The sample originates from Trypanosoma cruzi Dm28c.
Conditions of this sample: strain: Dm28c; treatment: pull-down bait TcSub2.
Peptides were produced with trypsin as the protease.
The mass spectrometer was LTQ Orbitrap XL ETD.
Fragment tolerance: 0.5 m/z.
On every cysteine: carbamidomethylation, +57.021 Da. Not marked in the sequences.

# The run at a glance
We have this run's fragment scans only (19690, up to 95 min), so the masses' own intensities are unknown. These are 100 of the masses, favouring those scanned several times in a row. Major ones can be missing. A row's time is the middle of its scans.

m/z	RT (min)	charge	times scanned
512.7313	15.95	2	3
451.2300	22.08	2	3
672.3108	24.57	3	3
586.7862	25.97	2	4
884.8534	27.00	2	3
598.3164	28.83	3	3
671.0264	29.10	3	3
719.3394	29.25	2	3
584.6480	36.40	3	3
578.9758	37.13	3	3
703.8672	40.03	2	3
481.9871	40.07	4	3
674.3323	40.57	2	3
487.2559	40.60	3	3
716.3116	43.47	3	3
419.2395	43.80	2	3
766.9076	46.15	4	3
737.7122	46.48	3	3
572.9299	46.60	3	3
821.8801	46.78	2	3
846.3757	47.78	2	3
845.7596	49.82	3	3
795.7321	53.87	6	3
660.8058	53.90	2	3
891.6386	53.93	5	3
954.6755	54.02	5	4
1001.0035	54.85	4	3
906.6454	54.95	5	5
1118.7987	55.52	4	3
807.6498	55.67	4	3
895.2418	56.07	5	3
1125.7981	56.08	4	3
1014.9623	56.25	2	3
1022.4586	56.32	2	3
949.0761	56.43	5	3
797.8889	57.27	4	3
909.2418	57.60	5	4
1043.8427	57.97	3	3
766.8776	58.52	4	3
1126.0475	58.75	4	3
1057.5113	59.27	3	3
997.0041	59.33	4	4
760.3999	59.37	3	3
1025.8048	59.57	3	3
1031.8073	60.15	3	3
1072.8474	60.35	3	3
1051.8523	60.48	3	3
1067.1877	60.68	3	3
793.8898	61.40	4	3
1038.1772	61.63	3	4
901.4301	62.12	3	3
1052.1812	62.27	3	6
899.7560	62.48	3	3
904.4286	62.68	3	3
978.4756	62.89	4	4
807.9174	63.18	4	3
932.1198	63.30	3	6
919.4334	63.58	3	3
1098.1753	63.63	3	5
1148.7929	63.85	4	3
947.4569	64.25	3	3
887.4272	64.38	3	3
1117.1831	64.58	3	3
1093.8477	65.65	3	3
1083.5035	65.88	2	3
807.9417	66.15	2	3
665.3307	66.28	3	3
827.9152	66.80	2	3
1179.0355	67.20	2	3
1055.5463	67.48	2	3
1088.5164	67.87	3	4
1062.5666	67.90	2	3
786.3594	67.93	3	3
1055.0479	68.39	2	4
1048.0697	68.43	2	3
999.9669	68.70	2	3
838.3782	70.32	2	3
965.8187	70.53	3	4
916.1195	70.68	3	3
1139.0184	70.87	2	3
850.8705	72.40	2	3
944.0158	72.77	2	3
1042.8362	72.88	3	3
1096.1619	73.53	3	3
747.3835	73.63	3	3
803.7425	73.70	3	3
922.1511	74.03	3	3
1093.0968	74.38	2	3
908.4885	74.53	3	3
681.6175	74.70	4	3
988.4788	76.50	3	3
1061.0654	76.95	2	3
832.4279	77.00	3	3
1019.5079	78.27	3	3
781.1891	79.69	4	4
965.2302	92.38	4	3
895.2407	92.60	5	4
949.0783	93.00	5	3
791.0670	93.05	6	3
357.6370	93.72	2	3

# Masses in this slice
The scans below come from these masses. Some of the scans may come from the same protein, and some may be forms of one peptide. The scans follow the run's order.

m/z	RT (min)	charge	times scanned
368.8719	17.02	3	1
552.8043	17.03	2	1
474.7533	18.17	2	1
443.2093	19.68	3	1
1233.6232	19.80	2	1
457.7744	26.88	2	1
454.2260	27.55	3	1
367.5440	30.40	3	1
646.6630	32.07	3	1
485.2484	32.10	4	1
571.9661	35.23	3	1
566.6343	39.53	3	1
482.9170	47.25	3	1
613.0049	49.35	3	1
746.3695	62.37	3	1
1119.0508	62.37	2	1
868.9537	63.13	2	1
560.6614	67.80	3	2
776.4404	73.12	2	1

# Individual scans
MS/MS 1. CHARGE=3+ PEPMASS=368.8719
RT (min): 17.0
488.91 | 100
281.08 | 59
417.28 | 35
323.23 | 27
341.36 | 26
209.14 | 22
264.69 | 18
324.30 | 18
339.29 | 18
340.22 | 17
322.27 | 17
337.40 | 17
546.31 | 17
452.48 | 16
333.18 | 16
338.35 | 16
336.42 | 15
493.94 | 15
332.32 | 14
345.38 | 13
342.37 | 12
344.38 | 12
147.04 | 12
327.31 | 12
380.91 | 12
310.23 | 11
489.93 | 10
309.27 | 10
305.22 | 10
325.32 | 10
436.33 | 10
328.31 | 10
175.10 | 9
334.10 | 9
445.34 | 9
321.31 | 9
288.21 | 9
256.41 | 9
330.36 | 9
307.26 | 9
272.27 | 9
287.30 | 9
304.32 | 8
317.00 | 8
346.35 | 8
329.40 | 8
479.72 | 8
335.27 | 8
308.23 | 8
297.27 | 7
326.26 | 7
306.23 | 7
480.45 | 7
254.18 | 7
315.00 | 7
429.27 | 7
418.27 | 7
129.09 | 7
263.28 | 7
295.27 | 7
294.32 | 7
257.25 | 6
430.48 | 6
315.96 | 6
Possible sequences:
- KSETLEGGKR (confidence 0.95)
Labelled peaks: {"175.10": "y1", "417.28": "y4", "546.31": "y5", "330.36": "y6++", "380.91": "y7++", "445.34": "y8++", "488.91": "y9++", "429.27": "b4-NH3", "418.27": "y4 13C"}

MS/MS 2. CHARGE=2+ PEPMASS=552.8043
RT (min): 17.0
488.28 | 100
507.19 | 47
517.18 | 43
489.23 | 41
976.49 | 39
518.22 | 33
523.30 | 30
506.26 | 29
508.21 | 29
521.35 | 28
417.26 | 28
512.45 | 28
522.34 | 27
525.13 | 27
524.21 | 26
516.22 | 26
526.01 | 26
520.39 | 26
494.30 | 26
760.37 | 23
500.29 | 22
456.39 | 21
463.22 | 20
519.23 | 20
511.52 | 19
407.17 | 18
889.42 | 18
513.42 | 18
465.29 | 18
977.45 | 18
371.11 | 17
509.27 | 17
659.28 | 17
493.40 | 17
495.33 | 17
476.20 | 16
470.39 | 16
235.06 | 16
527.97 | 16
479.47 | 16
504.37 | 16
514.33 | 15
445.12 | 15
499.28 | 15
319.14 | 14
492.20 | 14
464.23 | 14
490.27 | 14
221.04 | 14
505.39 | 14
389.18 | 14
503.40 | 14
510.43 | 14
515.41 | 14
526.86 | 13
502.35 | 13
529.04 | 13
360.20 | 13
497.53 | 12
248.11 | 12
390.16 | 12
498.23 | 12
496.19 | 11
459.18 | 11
Possible sequences:
- KSETLEGGKR (confidence 0.85)
Labelled peaks: {"360.20": "y3", "417.26": "y4", "659.28": "y6", "760.37": "y7", "889.42": "y8", "976.49": "y9", "977.45": "y9 13C"}

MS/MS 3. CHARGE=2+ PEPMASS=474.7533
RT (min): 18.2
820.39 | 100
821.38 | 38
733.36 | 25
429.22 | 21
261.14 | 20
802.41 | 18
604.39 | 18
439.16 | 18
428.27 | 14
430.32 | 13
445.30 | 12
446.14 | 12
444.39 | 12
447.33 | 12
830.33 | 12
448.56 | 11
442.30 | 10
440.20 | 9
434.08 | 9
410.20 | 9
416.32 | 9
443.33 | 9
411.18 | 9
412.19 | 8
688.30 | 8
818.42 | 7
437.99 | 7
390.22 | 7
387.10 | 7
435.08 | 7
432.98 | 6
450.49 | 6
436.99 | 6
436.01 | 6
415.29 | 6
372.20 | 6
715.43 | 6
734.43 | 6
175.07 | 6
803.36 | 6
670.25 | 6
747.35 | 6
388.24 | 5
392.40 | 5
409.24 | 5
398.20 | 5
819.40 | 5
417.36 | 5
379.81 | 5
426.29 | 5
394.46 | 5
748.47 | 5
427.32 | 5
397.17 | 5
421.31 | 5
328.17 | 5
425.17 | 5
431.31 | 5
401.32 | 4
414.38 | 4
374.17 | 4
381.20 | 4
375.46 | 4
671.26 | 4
Relative to scan 2, the neutral mass is about 156.10 Da lighter. Shifted by that mass: scan 2's y4 to 261.14 (y3 here), y7 to 604.39 (y6 here), y8 to 733.36 (y7 here), y9 to 820.39 (y8 here).
Possible sequences:
- KSETLEGGK (confidence 0.98)
Labelled peaks: {"261.14": "y3", "390.22": "y4", "604.39": "y6", "733.36": "y7", "820.39": "y8", "688.30": "b6", "802.41": "b8", "372.20": "y4-H2O", "715.43": "y7-H2O", "328.17": "b3-NH3", "428.27": "b4-H2O", "429.22": "b4-NH3", "670.25": "b6-H2O", "734.43": "y7 13C", "821.38": "y8 13C"}

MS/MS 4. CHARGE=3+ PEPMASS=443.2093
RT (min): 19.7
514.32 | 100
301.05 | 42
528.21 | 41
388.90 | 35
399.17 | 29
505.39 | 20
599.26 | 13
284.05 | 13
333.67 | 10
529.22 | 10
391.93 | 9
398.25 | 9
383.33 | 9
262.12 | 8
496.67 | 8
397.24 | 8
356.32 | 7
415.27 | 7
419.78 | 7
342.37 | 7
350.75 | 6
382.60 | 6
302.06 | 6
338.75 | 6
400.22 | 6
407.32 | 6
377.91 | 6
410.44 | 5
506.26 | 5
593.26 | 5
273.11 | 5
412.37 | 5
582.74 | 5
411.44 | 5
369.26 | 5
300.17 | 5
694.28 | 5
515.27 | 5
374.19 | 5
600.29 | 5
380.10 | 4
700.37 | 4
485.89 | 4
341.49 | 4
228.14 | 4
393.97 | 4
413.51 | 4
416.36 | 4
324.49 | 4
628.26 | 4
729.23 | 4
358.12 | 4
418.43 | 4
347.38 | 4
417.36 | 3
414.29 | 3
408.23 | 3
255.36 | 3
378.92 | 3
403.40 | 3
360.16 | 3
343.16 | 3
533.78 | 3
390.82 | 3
Possible sequences:
- YHGVGNTAEHSR (confidence 0.99)
Labelled peaks: {"262.12": "y2", "399.17": "y3", "528.21": "y4", "599.26": "y5", "700.37": "y6", "514.32": "y10++", "388.90": "y11+++", "301.05": "b2", "358.12": "b3", "628.26": "b6", "729.23": "b7", "505.39": "y10-H2O++", "284.05": "b2-NH3", "391.93": "b8-H2O++", "273.11": "a2", "400.22": "y3 13C", "529.22": "y4 13C", "600.29": "y5 13C"}

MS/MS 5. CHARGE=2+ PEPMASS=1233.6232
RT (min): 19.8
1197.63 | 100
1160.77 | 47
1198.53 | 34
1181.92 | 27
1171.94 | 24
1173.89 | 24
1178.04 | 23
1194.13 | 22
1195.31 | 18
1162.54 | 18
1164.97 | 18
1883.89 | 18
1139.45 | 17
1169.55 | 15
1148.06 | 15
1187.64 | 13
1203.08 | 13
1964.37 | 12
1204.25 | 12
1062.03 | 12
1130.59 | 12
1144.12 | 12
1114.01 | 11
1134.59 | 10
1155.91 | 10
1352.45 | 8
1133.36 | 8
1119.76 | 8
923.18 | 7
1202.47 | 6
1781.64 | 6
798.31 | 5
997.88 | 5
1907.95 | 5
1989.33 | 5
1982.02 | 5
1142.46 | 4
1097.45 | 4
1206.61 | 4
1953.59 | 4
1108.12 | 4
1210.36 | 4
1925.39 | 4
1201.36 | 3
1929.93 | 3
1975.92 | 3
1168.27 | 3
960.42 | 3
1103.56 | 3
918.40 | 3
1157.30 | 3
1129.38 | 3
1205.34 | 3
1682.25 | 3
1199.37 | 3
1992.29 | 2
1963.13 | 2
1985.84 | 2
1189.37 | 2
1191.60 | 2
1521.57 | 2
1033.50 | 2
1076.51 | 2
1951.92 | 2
Possible sequences: not identified

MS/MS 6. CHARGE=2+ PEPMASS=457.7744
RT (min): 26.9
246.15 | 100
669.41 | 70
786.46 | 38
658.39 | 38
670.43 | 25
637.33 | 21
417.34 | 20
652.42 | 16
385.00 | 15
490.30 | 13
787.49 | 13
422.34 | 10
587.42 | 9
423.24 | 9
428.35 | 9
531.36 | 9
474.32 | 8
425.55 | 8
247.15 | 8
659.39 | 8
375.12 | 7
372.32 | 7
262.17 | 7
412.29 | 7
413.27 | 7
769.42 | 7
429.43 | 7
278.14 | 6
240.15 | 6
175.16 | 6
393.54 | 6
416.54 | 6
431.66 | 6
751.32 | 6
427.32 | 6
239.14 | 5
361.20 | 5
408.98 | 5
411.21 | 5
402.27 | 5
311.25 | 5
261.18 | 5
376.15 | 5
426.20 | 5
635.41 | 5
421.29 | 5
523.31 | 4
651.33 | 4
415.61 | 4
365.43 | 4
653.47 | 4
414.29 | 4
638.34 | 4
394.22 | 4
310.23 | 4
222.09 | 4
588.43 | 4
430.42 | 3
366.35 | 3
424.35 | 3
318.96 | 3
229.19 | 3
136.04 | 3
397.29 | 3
Possible sequences:
- KQALLDAR (confidence 0.99)
Labelled peaks: {"175.16": "y1", "246.15": "y2", "361.20": "y3", "474.32": "y4", "587.42": "y5", "658.39": "y6", "786.46": "y7", "669.41": "b6", "769.42": "y7-NH3", "239.14": "b2-H2O", "240.15": "b2-NH3", "310.23": "b3-H2O", "311.25": "b3-NH3", "651.33": "b6-H2O", "652.42": "b6-NH3", "588.43": "y5 13C", "653.47": "b6-NH3 13C", "659.39": "y6 13C", "670.43": "b6 13C", "787.49": "y7 13C"}

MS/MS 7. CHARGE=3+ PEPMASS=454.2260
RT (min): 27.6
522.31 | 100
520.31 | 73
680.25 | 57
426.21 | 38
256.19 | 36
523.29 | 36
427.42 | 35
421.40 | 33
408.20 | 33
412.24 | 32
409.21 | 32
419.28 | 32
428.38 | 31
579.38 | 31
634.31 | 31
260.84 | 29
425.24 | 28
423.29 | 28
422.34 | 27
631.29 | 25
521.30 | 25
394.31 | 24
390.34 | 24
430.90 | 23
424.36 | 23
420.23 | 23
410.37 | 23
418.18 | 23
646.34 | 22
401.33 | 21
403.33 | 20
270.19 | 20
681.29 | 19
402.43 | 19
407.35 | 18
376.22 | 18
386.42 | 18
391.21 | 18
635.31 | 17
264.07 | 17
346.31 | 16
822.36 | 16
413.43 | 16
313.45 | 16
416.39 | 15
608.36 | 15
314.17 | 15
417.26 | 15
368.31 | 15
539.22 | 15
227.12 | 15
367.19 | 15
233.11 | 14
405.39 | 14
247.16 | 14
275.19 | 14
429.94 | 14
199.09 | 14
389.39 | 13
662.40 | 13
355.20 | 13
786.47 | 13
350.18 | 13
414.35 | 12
Possible sequences:
- HHTYSTNPYIK (confidence 0.99)
Labelled peaks: {"423.29": "y3", "520.31": "y4", "634.31": "y5", "368.31": "y6++", "822.36": "y7", "275.19": "b2", "376.22": "b3", "539.22": "b4", "270.19": "b4++", "421.40": "b7++", "247.16": "a2", "521.30": "y4 13C", "635.31": "y5 13C"}

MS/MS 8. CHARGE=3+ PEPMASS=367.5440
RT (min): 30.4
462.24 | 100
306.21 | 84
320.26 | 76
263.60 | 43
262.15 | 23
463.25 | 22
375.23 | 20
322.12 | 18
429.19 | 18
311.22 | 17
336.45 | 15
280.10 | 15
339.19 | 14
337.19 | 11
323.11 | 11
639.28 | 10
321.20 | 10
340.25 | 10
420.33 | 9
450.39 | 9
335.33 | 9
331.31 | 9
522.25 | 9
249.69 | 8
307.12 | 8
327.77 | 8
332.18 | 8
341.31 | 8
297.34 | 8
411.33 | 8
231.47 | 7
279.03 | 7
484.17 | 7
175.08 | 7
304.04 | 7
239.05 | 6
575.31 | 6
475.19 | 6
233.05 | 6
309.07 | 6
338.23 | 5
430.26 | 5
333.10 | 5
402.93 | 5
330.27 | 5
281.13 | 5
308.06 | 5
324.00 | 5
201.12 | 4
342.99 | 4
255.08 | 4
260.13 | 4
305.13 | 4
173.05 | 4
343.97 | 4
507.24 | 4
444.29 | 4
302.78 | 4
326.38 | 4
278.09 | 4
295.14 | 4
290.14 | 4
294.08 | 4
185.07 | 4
Possible sequences:
- SNRAPISLSR (confidence 0.99)
Labelled peaks: {"175.08": "y1", "262.15": "y2", "375.23": "y3", "462.24": "y4", "575.31": "y5", "337.19": "y6++", "450.39": "y8++", "507.24": "y9++", "429.19": "b4", "263.60": "b5++", "639.28": "b6", "320.26": "b6++", "420.33": "b8++", "185.07": "b2-NH3", "311.22": "b6-H2O++", "430.26": "b4 13C", "463.25": "y4 13C"}

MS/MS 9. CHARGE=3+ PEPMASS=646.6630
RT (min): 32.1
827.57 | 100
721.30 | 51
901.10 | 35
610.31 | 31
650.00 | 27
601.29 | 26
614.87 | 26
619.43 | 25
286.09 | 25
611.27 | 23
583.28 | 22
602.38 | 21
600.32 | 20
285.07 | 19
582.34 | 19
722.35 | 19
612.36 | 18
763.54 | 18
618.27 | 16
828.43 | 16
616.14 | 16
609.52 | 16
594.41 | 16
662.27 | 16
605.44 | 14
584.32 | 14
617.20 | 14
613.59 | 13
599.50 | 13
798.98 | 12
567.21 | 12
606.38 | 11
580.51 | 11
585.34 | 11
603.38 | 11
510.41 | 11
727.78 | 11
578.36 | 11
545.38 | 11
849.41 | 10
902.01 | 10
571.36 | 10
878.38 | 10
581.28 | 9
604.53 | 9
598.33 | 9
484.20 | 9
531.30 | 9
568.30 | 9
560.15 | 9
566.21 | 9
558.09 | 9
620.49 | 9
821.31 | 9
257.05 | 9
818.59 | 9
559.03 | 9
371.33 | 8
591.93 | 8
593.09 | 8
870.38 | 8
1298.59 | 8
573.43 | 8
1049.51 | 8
Possible sequences:
- HFGAAGVPGSHAKPFTSNR (confidence 0.99)
Labelled peaks: {"721.30": "y6", "849.41": "y7", "1298.59": "y12", "650.00": "y12++", "727.78": "y14++", "763.54": "y15++", "798.98": "y16++", "827.57": "y17++", "901.10": "y18++", "285.07": "b2", "484.20": "b5", "545.38": "b12++", "609.52": "b13++", "257.05": "a2", "601.29": "y11++ or y18+++", "722.35": "y6 13C"}

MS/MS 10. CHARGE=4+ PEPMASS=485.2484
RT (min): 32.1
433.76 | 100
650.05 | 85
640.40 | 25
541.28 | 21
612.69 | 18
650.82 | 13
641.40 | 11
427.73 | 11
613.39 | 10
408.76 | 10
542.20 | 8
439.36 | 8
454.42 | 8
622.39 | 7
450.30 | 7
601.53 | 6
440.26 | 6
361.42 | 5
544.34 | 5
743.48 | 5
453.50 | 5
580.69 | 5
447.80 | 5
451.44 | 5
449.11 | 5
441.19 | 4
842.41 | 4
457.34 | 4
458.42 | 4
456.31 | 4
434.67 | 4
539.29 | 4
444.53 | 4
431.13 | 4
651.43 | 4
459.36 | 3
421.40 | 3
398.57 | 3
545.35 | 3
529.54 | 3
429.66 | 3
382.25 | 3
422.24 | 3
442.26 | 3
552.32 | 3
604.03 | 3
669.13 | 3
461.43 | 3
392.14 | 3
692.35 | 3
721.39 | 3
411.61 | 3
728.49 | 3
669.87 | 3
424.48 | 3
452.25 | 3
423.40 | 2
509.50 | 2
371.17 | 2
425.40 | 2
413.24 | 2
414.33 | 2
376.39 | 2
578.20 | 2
Possible sequences:
- HFGAAGVPGSHAKPFTSNR (confidence 0.99)
Labelled peaks: {"721.39": "y6", "650.05": "y12++", "433.76": "y12+++", "413.24": "b4", "541.28": "b6", "640.40": "b7", "427.73": "y12-H2O+++", "542.20": "b6 13C", "641.40": "b7 13C"}

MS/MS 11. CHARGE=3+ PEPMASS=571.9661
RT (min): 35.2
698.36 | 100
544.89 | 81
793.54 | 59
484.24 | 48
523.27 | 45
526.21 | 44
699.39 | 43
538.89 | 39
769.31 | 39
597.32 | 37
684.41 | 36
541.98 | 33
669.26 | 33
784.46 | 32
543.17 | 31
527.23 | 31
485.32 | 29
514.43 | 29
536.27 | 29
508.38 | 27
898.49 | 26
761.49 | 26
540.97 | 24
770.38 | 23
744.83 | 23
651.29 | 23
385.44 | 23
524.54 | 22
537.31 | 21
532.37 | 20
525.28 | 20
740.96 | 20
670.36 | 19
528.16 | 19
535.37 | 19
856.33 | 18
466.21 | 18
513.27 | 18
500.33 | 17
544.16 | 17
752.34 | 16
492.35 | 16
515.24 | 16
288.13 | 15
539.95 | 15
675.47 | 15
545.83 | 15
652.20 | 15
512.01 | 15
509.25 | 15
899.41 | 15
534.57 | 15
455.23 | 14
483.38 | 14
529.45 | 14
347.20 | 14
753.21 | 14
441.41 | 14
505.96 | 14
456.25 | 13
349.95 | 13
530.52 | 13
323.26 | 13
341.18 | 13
Possible sequences:
- KPDNITM(+15.99)EATIHLSK (confidence 0.99)
Labelled peaks: {"347.20": "y3", "484.24": "y4", "597.32": "y5", "698.36": "y6", "769.31": "y7", "385.44": "y7++", "898.49": "y8", "523.27": "y9++", "744.83": "y13++", "793.54": "y14++", "341.18": "b3", "455.23": "b4", "669.26": "b6", "684.41": "b12++", "740.96": "b13++", "784.46": "b14++", "466.21": "y4-H2O", "651.29": "b6-H2O", "670.36": "b6 13C", "699.39": "y6 13C", "770.38": "y7 13C", "899.41": "y8 13C"}

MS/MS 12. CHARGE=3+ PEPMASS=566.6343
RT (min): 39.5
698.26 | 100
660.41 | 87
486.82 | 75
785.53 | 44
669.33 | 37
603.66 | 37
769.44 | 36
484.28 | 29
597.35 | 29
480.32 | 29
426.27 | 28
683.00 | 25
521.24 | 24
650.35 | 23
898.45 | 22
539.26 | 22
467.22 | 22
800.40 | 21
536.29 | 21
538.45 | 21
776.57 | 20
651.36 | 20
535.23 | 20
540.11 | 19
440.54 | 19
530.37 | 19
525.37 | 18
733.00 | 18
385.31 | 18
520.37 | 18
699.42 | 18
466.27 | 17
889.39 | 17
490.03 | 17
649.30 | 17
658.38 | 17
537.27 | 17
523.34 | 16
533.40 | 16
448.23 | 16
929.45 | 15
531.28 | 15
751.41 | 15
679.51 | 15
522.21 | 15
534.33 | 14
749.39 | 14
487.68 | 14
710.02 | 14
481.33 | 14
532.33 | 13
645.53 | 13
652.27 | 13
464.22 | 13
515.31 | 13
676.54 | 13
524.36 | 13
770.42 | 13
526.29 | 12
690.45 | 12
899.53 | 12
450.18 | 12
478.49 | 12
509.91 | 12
Against scan 11, this peptide measures about 16.00 Da lighter. Recurring here: that scan's b6, y4, y5, y6, y7, y7++ and y8. Shifted by that mass, divided by the ion's charge: scan 11's b12++ to 676.54, b13++ to 733.00, y9++ to 515.31, y14++ to 785.53.
Possible sequences:
- KPDNITMEATIHLSK (confidence 0.99)
Labelled peaks: {"484.28": "y4", "597.35": "y5", "698.26": "y6", "769.44": "y7", "385.31": "y7++", "898.45": "y8", "515.31": "y9++", "679.51": "y12++", "785.53": "y14++", "669.33": "b6", "800.40": "b7", "929.45": "b8", "676.54": "b12++", "733.00": "b13++", "466.27": "y4-H2O", "467.22": "y4-NH3", "776.57": "b14++ or y14-H2O++", "699.42": "y6 13C", "770.42": "y7 13C", "899.53": "y8 13C"}

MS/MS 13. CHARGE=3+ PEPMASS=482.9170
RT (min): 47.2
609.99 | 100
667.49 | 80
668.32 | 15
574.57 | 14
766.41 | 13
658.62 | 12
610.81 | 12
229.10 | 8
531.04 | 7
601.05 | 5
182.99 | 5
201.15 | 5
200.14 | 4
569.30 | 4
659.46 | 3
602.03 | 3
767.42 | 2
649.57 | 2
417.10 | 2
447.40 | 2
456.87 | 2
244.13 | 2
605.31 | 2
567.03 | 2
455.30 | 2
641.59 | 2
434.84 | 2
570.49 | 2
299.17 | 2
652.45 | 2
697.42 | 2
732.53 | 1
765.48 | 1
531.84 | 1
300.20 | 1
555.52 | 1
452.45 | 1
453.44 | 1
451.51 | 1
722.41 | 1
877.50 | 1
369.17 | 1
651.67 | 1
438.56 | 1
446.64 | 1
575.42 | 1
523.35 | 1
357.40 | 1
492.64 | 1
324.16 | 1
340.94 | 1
Possible sequences:
- IDASLNTYVWHK (confidence 0.99)
Labelled peaks: {"569.30": "y4", "417.10": "y6++", "531.04": "y8++", "574.57": "y9++", "609.99": "y10++", "667.49": "y11++", "229.10": "b2", "601.05": "y10-H2O++", "658.62": "y11-H2O++", "201.15": "a2", "570.49": "y4 13C"}

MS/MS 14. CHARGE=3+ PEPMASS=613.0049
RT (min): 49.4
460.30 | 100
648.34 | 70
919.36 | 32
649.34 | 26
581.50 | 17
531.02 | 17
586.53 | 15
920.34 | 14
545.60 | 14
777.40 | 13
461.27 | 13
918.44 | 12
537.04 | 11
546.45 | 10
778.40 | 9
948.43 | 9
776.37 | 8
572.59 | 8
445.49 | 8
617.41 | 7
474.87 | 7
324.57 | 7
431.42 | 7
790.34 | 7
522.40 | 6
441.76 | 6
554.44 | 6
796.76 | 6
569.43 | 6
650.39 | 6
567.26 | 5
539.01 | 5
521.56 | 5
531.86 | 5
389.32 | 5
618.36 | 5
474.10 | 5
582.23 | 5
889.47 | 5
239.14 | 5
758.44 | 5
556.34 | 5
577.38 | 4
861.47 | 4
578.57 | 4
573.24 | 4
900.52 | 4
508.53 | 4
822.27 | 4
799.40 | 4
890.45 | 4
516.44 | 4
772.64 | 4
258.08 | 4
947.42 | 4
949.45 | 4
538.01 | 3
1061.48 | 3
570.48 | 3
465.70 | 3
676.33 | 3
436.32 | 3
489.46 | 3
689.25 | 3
Possible sequences:
- KHFYTVISNVPVASFK (confidence 0.90)
Labelled peaks: {"648.34": "y6", "861.47": "y8", "431.42": "y8++", "948.43": "y9", "474.87": "y9++", "1061.48": "y10", "531.02": "y10++", "776.37": "b6", "889.47": "b7", "545.60": "b9++", "777.40": "y14-H2O++", "537.04": "b9-H2O++", "586.53": "b10-H2O++", "649.34": "y6 13C", "949.45": "y9 13C"}

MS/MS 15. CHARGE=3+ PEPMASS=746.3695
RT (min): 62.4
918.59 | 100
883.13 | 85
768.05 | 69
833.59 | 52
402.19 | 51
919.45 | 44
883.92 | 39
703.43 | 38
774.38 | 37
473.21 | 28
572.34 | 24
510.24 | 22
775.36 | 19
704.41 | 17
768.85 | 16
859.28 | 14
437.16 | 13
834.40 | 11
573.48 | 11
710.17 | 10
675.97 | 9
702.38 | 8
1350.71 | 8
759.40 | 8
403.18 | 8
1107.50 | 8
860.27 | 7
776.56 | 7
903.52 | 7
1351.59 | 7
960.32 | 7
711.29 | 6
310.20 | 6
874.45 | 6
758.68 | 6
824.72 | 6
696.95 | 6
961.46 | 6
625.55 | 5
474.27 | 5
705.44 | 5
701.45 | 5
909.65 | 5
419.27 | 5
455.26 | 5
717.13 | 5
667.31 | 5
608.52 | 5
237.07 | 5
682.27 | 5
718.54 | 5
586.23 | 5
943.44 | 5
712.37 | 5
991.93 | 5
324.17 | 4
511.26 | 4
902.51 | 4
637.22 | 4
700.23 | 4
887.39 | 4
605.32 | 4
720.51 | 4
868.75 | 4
Possible sequences:
- ITGAGGECLTFDQLAMVAPTGK (confidence 0.99)
Labelled peaks: {"402.19": "y4", "473.21": "y5", "237.07": "y5++", "572.34": "y6", "703.43": "y7", "774.38": "y8", "887.39": "y9", "586.23": "b7", "859.28": "b9", "960.32": "b10", "1107.50": "b11", "1350.71": "b13", "675.97": "b13++", "768.05": "b15++", "833.59": "b16++", "883.13": "b17++", "918.59": "b18++", "455.26": "y5-H2O", "403.18": "y4 13C", "474.27": "y5 13C", "573.48": "y6 13C", "704.41": "y7 13C", "775.36": "y8 13C", "860.27": "b9 13C", "1351.59": "b13 13C"}

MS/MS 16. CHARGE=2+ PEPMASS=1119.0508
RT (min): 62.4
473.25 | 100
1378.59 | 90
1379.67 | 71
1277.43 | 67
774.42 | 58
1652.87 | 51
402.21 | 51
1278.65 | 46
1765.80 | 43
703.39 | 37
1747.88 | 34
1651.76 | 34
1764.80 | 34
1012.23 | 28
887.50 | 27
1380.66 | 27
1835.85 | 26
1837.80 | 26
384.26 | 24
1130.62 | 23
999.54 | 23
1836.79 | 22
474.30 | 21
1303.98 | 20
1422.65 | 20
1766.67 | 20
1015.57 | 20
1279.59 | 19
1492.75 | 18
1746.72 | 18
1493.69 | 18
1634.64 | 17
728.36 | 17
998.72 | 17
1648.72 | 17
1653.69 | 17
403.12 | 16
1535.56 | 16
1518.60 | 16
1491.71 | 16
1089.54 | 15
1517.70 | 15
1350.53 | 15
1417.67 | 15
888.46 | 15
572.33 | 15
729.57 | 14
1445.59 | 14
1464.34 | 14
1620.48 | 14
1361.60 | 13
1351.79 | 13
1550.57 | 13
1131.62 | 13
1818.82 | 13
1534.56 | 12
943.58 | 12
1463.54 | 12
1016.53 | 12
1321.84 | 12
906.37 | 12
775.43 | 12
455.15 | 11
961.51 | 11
Same neutral mass as scan 15, at another charge and at about the same time. Shared peaks include scan 15's b13, y4, y5, y6, y7, y8 and y9.
Possible sequences:
- ITGAGGECLTFDQLAMVAPTGK (confidence 0.99)
Labelled peaks: {"402.21": "y4", "473.25": "y5", "572.33": "y6", "703.39": "y7", "774.42": "y8", "887.50": "y9", "1015.57": "y10", "1130.62": "y11", "1378.59": "y13", "1491.71": "y14", "1651.76": "y15", "1012.23": "y20++", "1350.53": "b13", "1463.54": "b14", "1534.56": "b15", "1764.80": "b17", "1835.85": "b18", "384.26": "y4-H2O", "455.15": "y5-H2O", "728.36": "b8-H2O", "1089.54": "b11-H2O", "1445.59": "b14-H2O", "1517.70": "b15-NH3", "1648.72": "b16-NH3", "1746.72": "b17-H2O", "1818.82": "b18-NH3", "403.12": "y4 13C", "474.30": "y5 13C", "775.43": "y8 13C", "888.46": "y9 13C", "1016.53": "y10 13C", "1131.62": "y11 13C", "1379.67": "y13 13C", "1518.60": "b15-NH3 13C", "1765.80": "b17 13C", "1836.79": "b18 13C"}

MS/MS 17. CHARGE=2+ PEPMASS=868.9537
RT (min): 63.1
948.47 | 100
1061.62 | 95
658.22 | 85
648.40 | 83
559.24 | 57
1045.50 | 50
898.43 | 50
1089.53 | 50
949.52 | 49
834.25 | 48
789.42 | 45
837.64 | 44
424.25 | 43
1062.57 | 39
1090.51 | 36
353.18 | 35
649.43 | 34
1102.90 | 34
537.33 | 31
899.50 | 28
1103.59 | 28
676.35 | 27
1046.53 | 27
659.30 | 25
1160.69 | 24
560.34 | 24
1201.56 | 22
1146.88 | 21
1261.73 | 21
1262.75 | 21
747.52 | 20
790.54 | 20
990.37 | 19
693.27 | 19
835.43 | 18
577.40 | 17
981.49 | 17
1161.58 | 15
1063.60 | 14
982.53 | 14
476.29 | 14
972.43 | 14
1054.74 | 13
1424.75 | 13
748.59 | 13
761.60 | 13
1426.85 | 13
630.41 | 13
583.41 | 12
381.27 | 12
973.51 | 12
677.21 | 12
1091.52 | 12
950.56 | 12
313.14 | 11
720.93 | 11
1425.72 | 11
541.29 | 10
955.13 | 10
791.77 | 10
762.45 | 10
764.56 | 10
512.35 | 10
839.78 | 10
Relative to scan 14, the neutral mass is about 100.10 Da lighter. Shared peaks include scan 14's y6, y9 and y10. Shifted by that mass: that scan's b6 to 676.35 (b5 here), b7 to 789.42 (b6 here).
Possible sequences:
- (+27.99)-HFYTVISNVPVASFK (confidence 0.85)
Labelled peaks: {"381.27": "y3", "648.40": "y6", "747.52": "y7", "948.47": "y9", "1061.62": "y10", "1160.69": "y11", "1261.73": "y12", "1424.75": "y13", "313.14": "b2", "476.29": "b3", "577.40": "b4", "676.35": "b5", "789.42": "b6", "990.37": "b8", "1089.53": "b9", "630.41": "y6-H2O", "559.24": "b4-H2O", "658.22": "b5-H2O", "972.43": "b8-H2O", "560.34": "b4-H2O 13C", "649.43": "y6 13C", "659.30": "b5-H2O 13C", "677.21": "b5 13C", "790.54": "b6 13C", "949.52": "y9 13C", "1062.57": "y10 13C", "1090.51": "b9 13C", "1161.58": "y11 13C", "1262.75": "y12 13C"}

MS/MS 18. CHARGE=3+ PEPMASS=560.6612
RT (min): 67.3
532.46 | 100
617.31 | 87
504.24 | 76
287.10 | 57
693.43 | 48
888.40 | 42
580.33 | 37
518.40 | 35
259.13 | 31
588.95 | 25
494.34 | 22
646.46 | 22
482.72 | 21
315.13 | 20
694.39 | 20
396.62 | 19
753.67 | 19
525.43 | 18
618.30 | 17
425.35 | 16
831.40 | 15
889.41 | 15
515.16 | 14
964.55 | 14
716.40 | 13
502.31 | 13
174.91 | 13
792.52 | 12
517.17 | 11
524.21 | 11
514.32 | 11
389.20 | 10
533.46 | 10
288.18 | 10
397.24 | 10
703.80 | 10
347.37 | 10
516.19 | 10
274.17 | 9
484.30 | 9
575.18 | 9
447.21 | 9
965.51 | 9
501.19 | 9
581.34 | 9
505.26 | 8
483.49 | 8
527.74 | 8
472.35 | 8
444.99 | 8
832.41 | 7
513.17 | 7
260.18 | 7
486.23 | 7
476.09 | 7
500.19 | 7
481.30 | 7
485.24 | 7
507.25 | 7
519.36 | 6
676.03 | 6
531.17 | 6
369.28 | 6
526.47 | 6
Possible sequences:
- KAPIAVIVGDVLDDVR (confidence 0.99)
Labelled peaks: {"274.17": "y2", "389.20": "y3", "504.24": "y4", "617.31": "y5", "716.40": "y6", "831.40": "y7", "888.40": "y8", "444.99": "y8++", "494.34": "y9++", "481.30": "b5", "580.33": "b6", "693.43": "b7", "347.37": "b7++", "792.52": "b8", "396.62": "b8++", "425.35": "b9++", "964.55": "b10", "482.72": "b10++", "532.46": "b11++", "588.95": "b12++", "646.46": "b13++", "703.80": "b14++", "753.67": "b15++", "486.23": "y4-H2O", "505.26": "y4 13C", "581.34": "b6 13C", "618.30": "y5 13C", "694.39": "b7 13C", "832.41": "y7 13C", "889.41": "y8 13C", "965.51": "b10 13C"}

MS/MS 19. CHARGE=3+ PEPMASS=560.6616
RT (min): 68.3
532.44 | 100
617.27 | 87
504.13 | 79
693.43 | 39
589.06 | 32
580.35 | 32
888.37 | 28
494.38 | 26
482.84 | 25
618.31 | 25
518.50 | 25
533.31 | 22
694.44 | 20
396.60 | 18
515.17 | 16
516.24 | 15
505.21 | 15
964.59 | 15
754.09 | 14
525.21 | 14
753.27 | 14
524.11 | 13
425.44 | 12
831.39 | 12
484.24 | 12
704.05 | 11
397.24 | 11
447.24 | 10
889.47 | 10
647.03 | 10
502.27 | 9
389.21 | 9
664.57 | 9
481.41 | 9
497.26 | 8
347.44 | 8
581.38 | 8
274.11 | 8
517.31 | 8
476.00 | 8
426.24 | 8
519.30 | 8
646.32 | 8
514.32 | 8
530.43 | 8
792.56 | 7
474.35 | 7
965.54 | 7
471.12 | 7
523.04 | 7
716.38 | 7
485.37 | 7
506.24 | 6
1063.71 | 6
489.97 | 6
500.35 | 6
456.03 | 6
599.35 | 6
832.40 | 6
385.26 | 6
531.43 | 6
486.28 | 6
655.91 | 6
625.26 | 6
Same precursor as scan 18. The peaks in common include scan 18's y2, y3, y4, y5, y6, y7, y8 and y9++.
Possible sequences:
- KAPIAVIVGDVLDDVR (confidence 0.99)
Labelled peaks: {"274.11": "y2", "389.21": "y3", "504.13": "y4", "617.27": "y5", "716.38": "y6", "831.39": "y7", "888.37": "y8", "494.38": "y9++", "481.41": "b5", "580.35": "b6", "693.43": "b7", "347.44": "b7++", "792.56": "b8", "396.60": "b8++", "425.44": "b9++", "964.59": "b10", "482.84": "b10++", "1063.71": "b11", "532.44": "b11++", "589.06": "b12++", "646.32": "b13++", "704.05": "b14++", "753.27": "b15++", "599.35": "y5-H2O", "505.21": "y4 13C", "581.38": "b6 13C", "618.31": "y5 13C", "694.44": "b7 13C", "832.40": "y7 13C", "889.47": "y8 13C", "965.54": "b10 13C"}

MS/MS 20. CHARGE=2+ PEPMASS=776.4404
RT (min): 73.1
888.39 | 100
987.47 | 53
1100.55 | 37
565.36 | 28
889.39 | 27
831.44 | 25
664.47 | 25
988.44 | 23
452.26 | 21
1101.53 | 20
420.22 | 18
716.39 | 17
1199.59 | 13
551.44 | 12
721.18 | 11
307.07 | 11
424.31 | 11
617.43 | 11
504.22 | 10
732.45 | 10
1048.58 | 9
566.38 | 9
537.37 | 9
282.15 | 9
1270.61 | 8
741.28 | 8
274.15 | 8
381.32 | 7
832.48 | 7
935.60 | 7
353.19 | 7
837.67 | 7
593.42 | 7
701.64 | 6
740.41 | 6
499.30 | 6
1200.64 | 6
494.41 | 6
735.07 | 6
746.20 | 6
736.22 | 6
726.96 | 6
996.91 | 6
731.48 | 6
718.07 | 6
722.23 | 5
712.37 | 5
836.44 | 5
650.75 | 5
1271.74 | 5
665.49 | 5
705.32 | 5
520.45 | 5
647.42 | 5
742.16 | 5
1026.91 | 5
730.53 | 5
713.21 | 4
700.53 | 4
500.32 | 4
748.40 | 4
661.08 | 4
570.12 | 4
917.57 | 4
Compared with scan 18, the neutral mass is about 128.10 Da lighter. The peaks in common include that scan's y2, y4, y5, y6, y7, y8 and y9++. Moved by the same mass: that scan's b5 to 353.19 (b4 here), b6 to 452.26 (b5 here), b7 to 565.36 (b6 here), b8 to 664.47 (b7 here), b10 to 836.44 (b9 here).
Possible sequences:
- APIAVIVGDVLDDVR (confidence 0.99)
Labelled peaks: {"274.15": "y2", "504.22": "y4", "617.43": "y5", "716.39": "y6", "831.44": "y7", "888.39": "y8", "987.47": "y9", "494.41": "y9++", "1100.55": "y10", "1199.59": "y11", "1270.61": "y12", "282.15": "b3", "353.19": "b4", "452.26": "b5", "565.36": "b6", "664.47": "b7", "836.44": "b9", "935.60": "b10", "1048.58": "b11", "917.57": "b10-H2O", "424.31": "a5", "537.37": "a6", "566.38": "b6 13C", "665.49": "b7 13C", "832.48": "y7 13C", "889.39": "y8 13C", "988.44": "y9 13C", "1101.53": "y10 13C", "1200.64": "y11 13C", "1271.74": "y12 13C"}

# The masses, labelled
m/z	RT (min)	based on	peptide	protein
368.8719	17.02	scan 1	KSETLEGGKR	60S ribosomal subunit protein L31 (V5C333)
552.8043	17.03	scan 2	KSETLEGGKR	60S ribosomal subunit protein L31 (V5C333)
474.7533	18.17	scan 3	KSETLEGGK	60S ribosomal subunit protein L31 (V5C333)
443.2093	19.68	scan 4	YHGVGNTAEHSR	60S ribosomal subunit protein L31 (V5C333)
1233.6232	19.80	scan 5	not assigned	-
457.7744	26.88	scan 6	KQALLDAR	60S ribosomal subunit protein L31 (V5C333)
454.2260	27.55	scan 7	HHTYSTNPYIK	RPL18
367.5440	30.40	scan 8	SNRAPISLSR	RPL18
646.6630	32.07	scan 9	HFGAAGVPGSHAKPFTSNR	RPL18
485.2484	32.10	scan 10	HFGAAGVPGSHAKPFTSNR	RPL18
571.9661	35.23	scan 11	KPDNITM(+15.99)EATIHLSK	60S ribosomal subunit protein L31 (V5C333)
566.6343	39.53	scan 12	KPDNITMEATIHLSK	60S ribosomal subunit protein L31 (V5C333)
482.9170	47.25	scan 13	IDASLNTYVWHK	60S ribosomal subunit protein L31 (V5C333)
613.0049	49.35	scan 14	KHFYTVISNVPVASFK	60S ribosomal subunit protein L31 (V5C333)
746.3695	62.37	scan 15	ITGAGGECLTFDQLAMVAPTGK	RPL18
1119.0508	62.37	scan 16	ITGAGGECLTFDQLAMVAPTGK	RPL18
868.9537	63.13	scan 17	(+27.99)-HFYTVISNVPVASFK	60S ribosomal subunit protein L31 (V5C333)
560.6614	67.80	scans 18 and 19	KAPIAVIVGDVLDDVR	RPL18
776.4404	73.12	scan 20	APIAVIVGDVLDDVR	RPL18

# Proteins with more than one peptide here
- Scans 1, 2, 3, 4, 6, 11, 12, 13, 14 and 17: 8 peptides of 60S ribosomal subunit protein L31 (TCDM_14322, V5C333). These scans cover residues 16-23, 53-64, 80-94, 127-138 and 154-179 of its 188 residues.
- Scans 7, 8, 9, 10, 15, 16, 18, 19 and 20: 6 peptides of Large ribosomal subunit protein eL18 (RPL18, Q4DZP2). These scans cover residues 17-27, 57-66, 83-98, 120-141 and 158-176 of its 193 residues.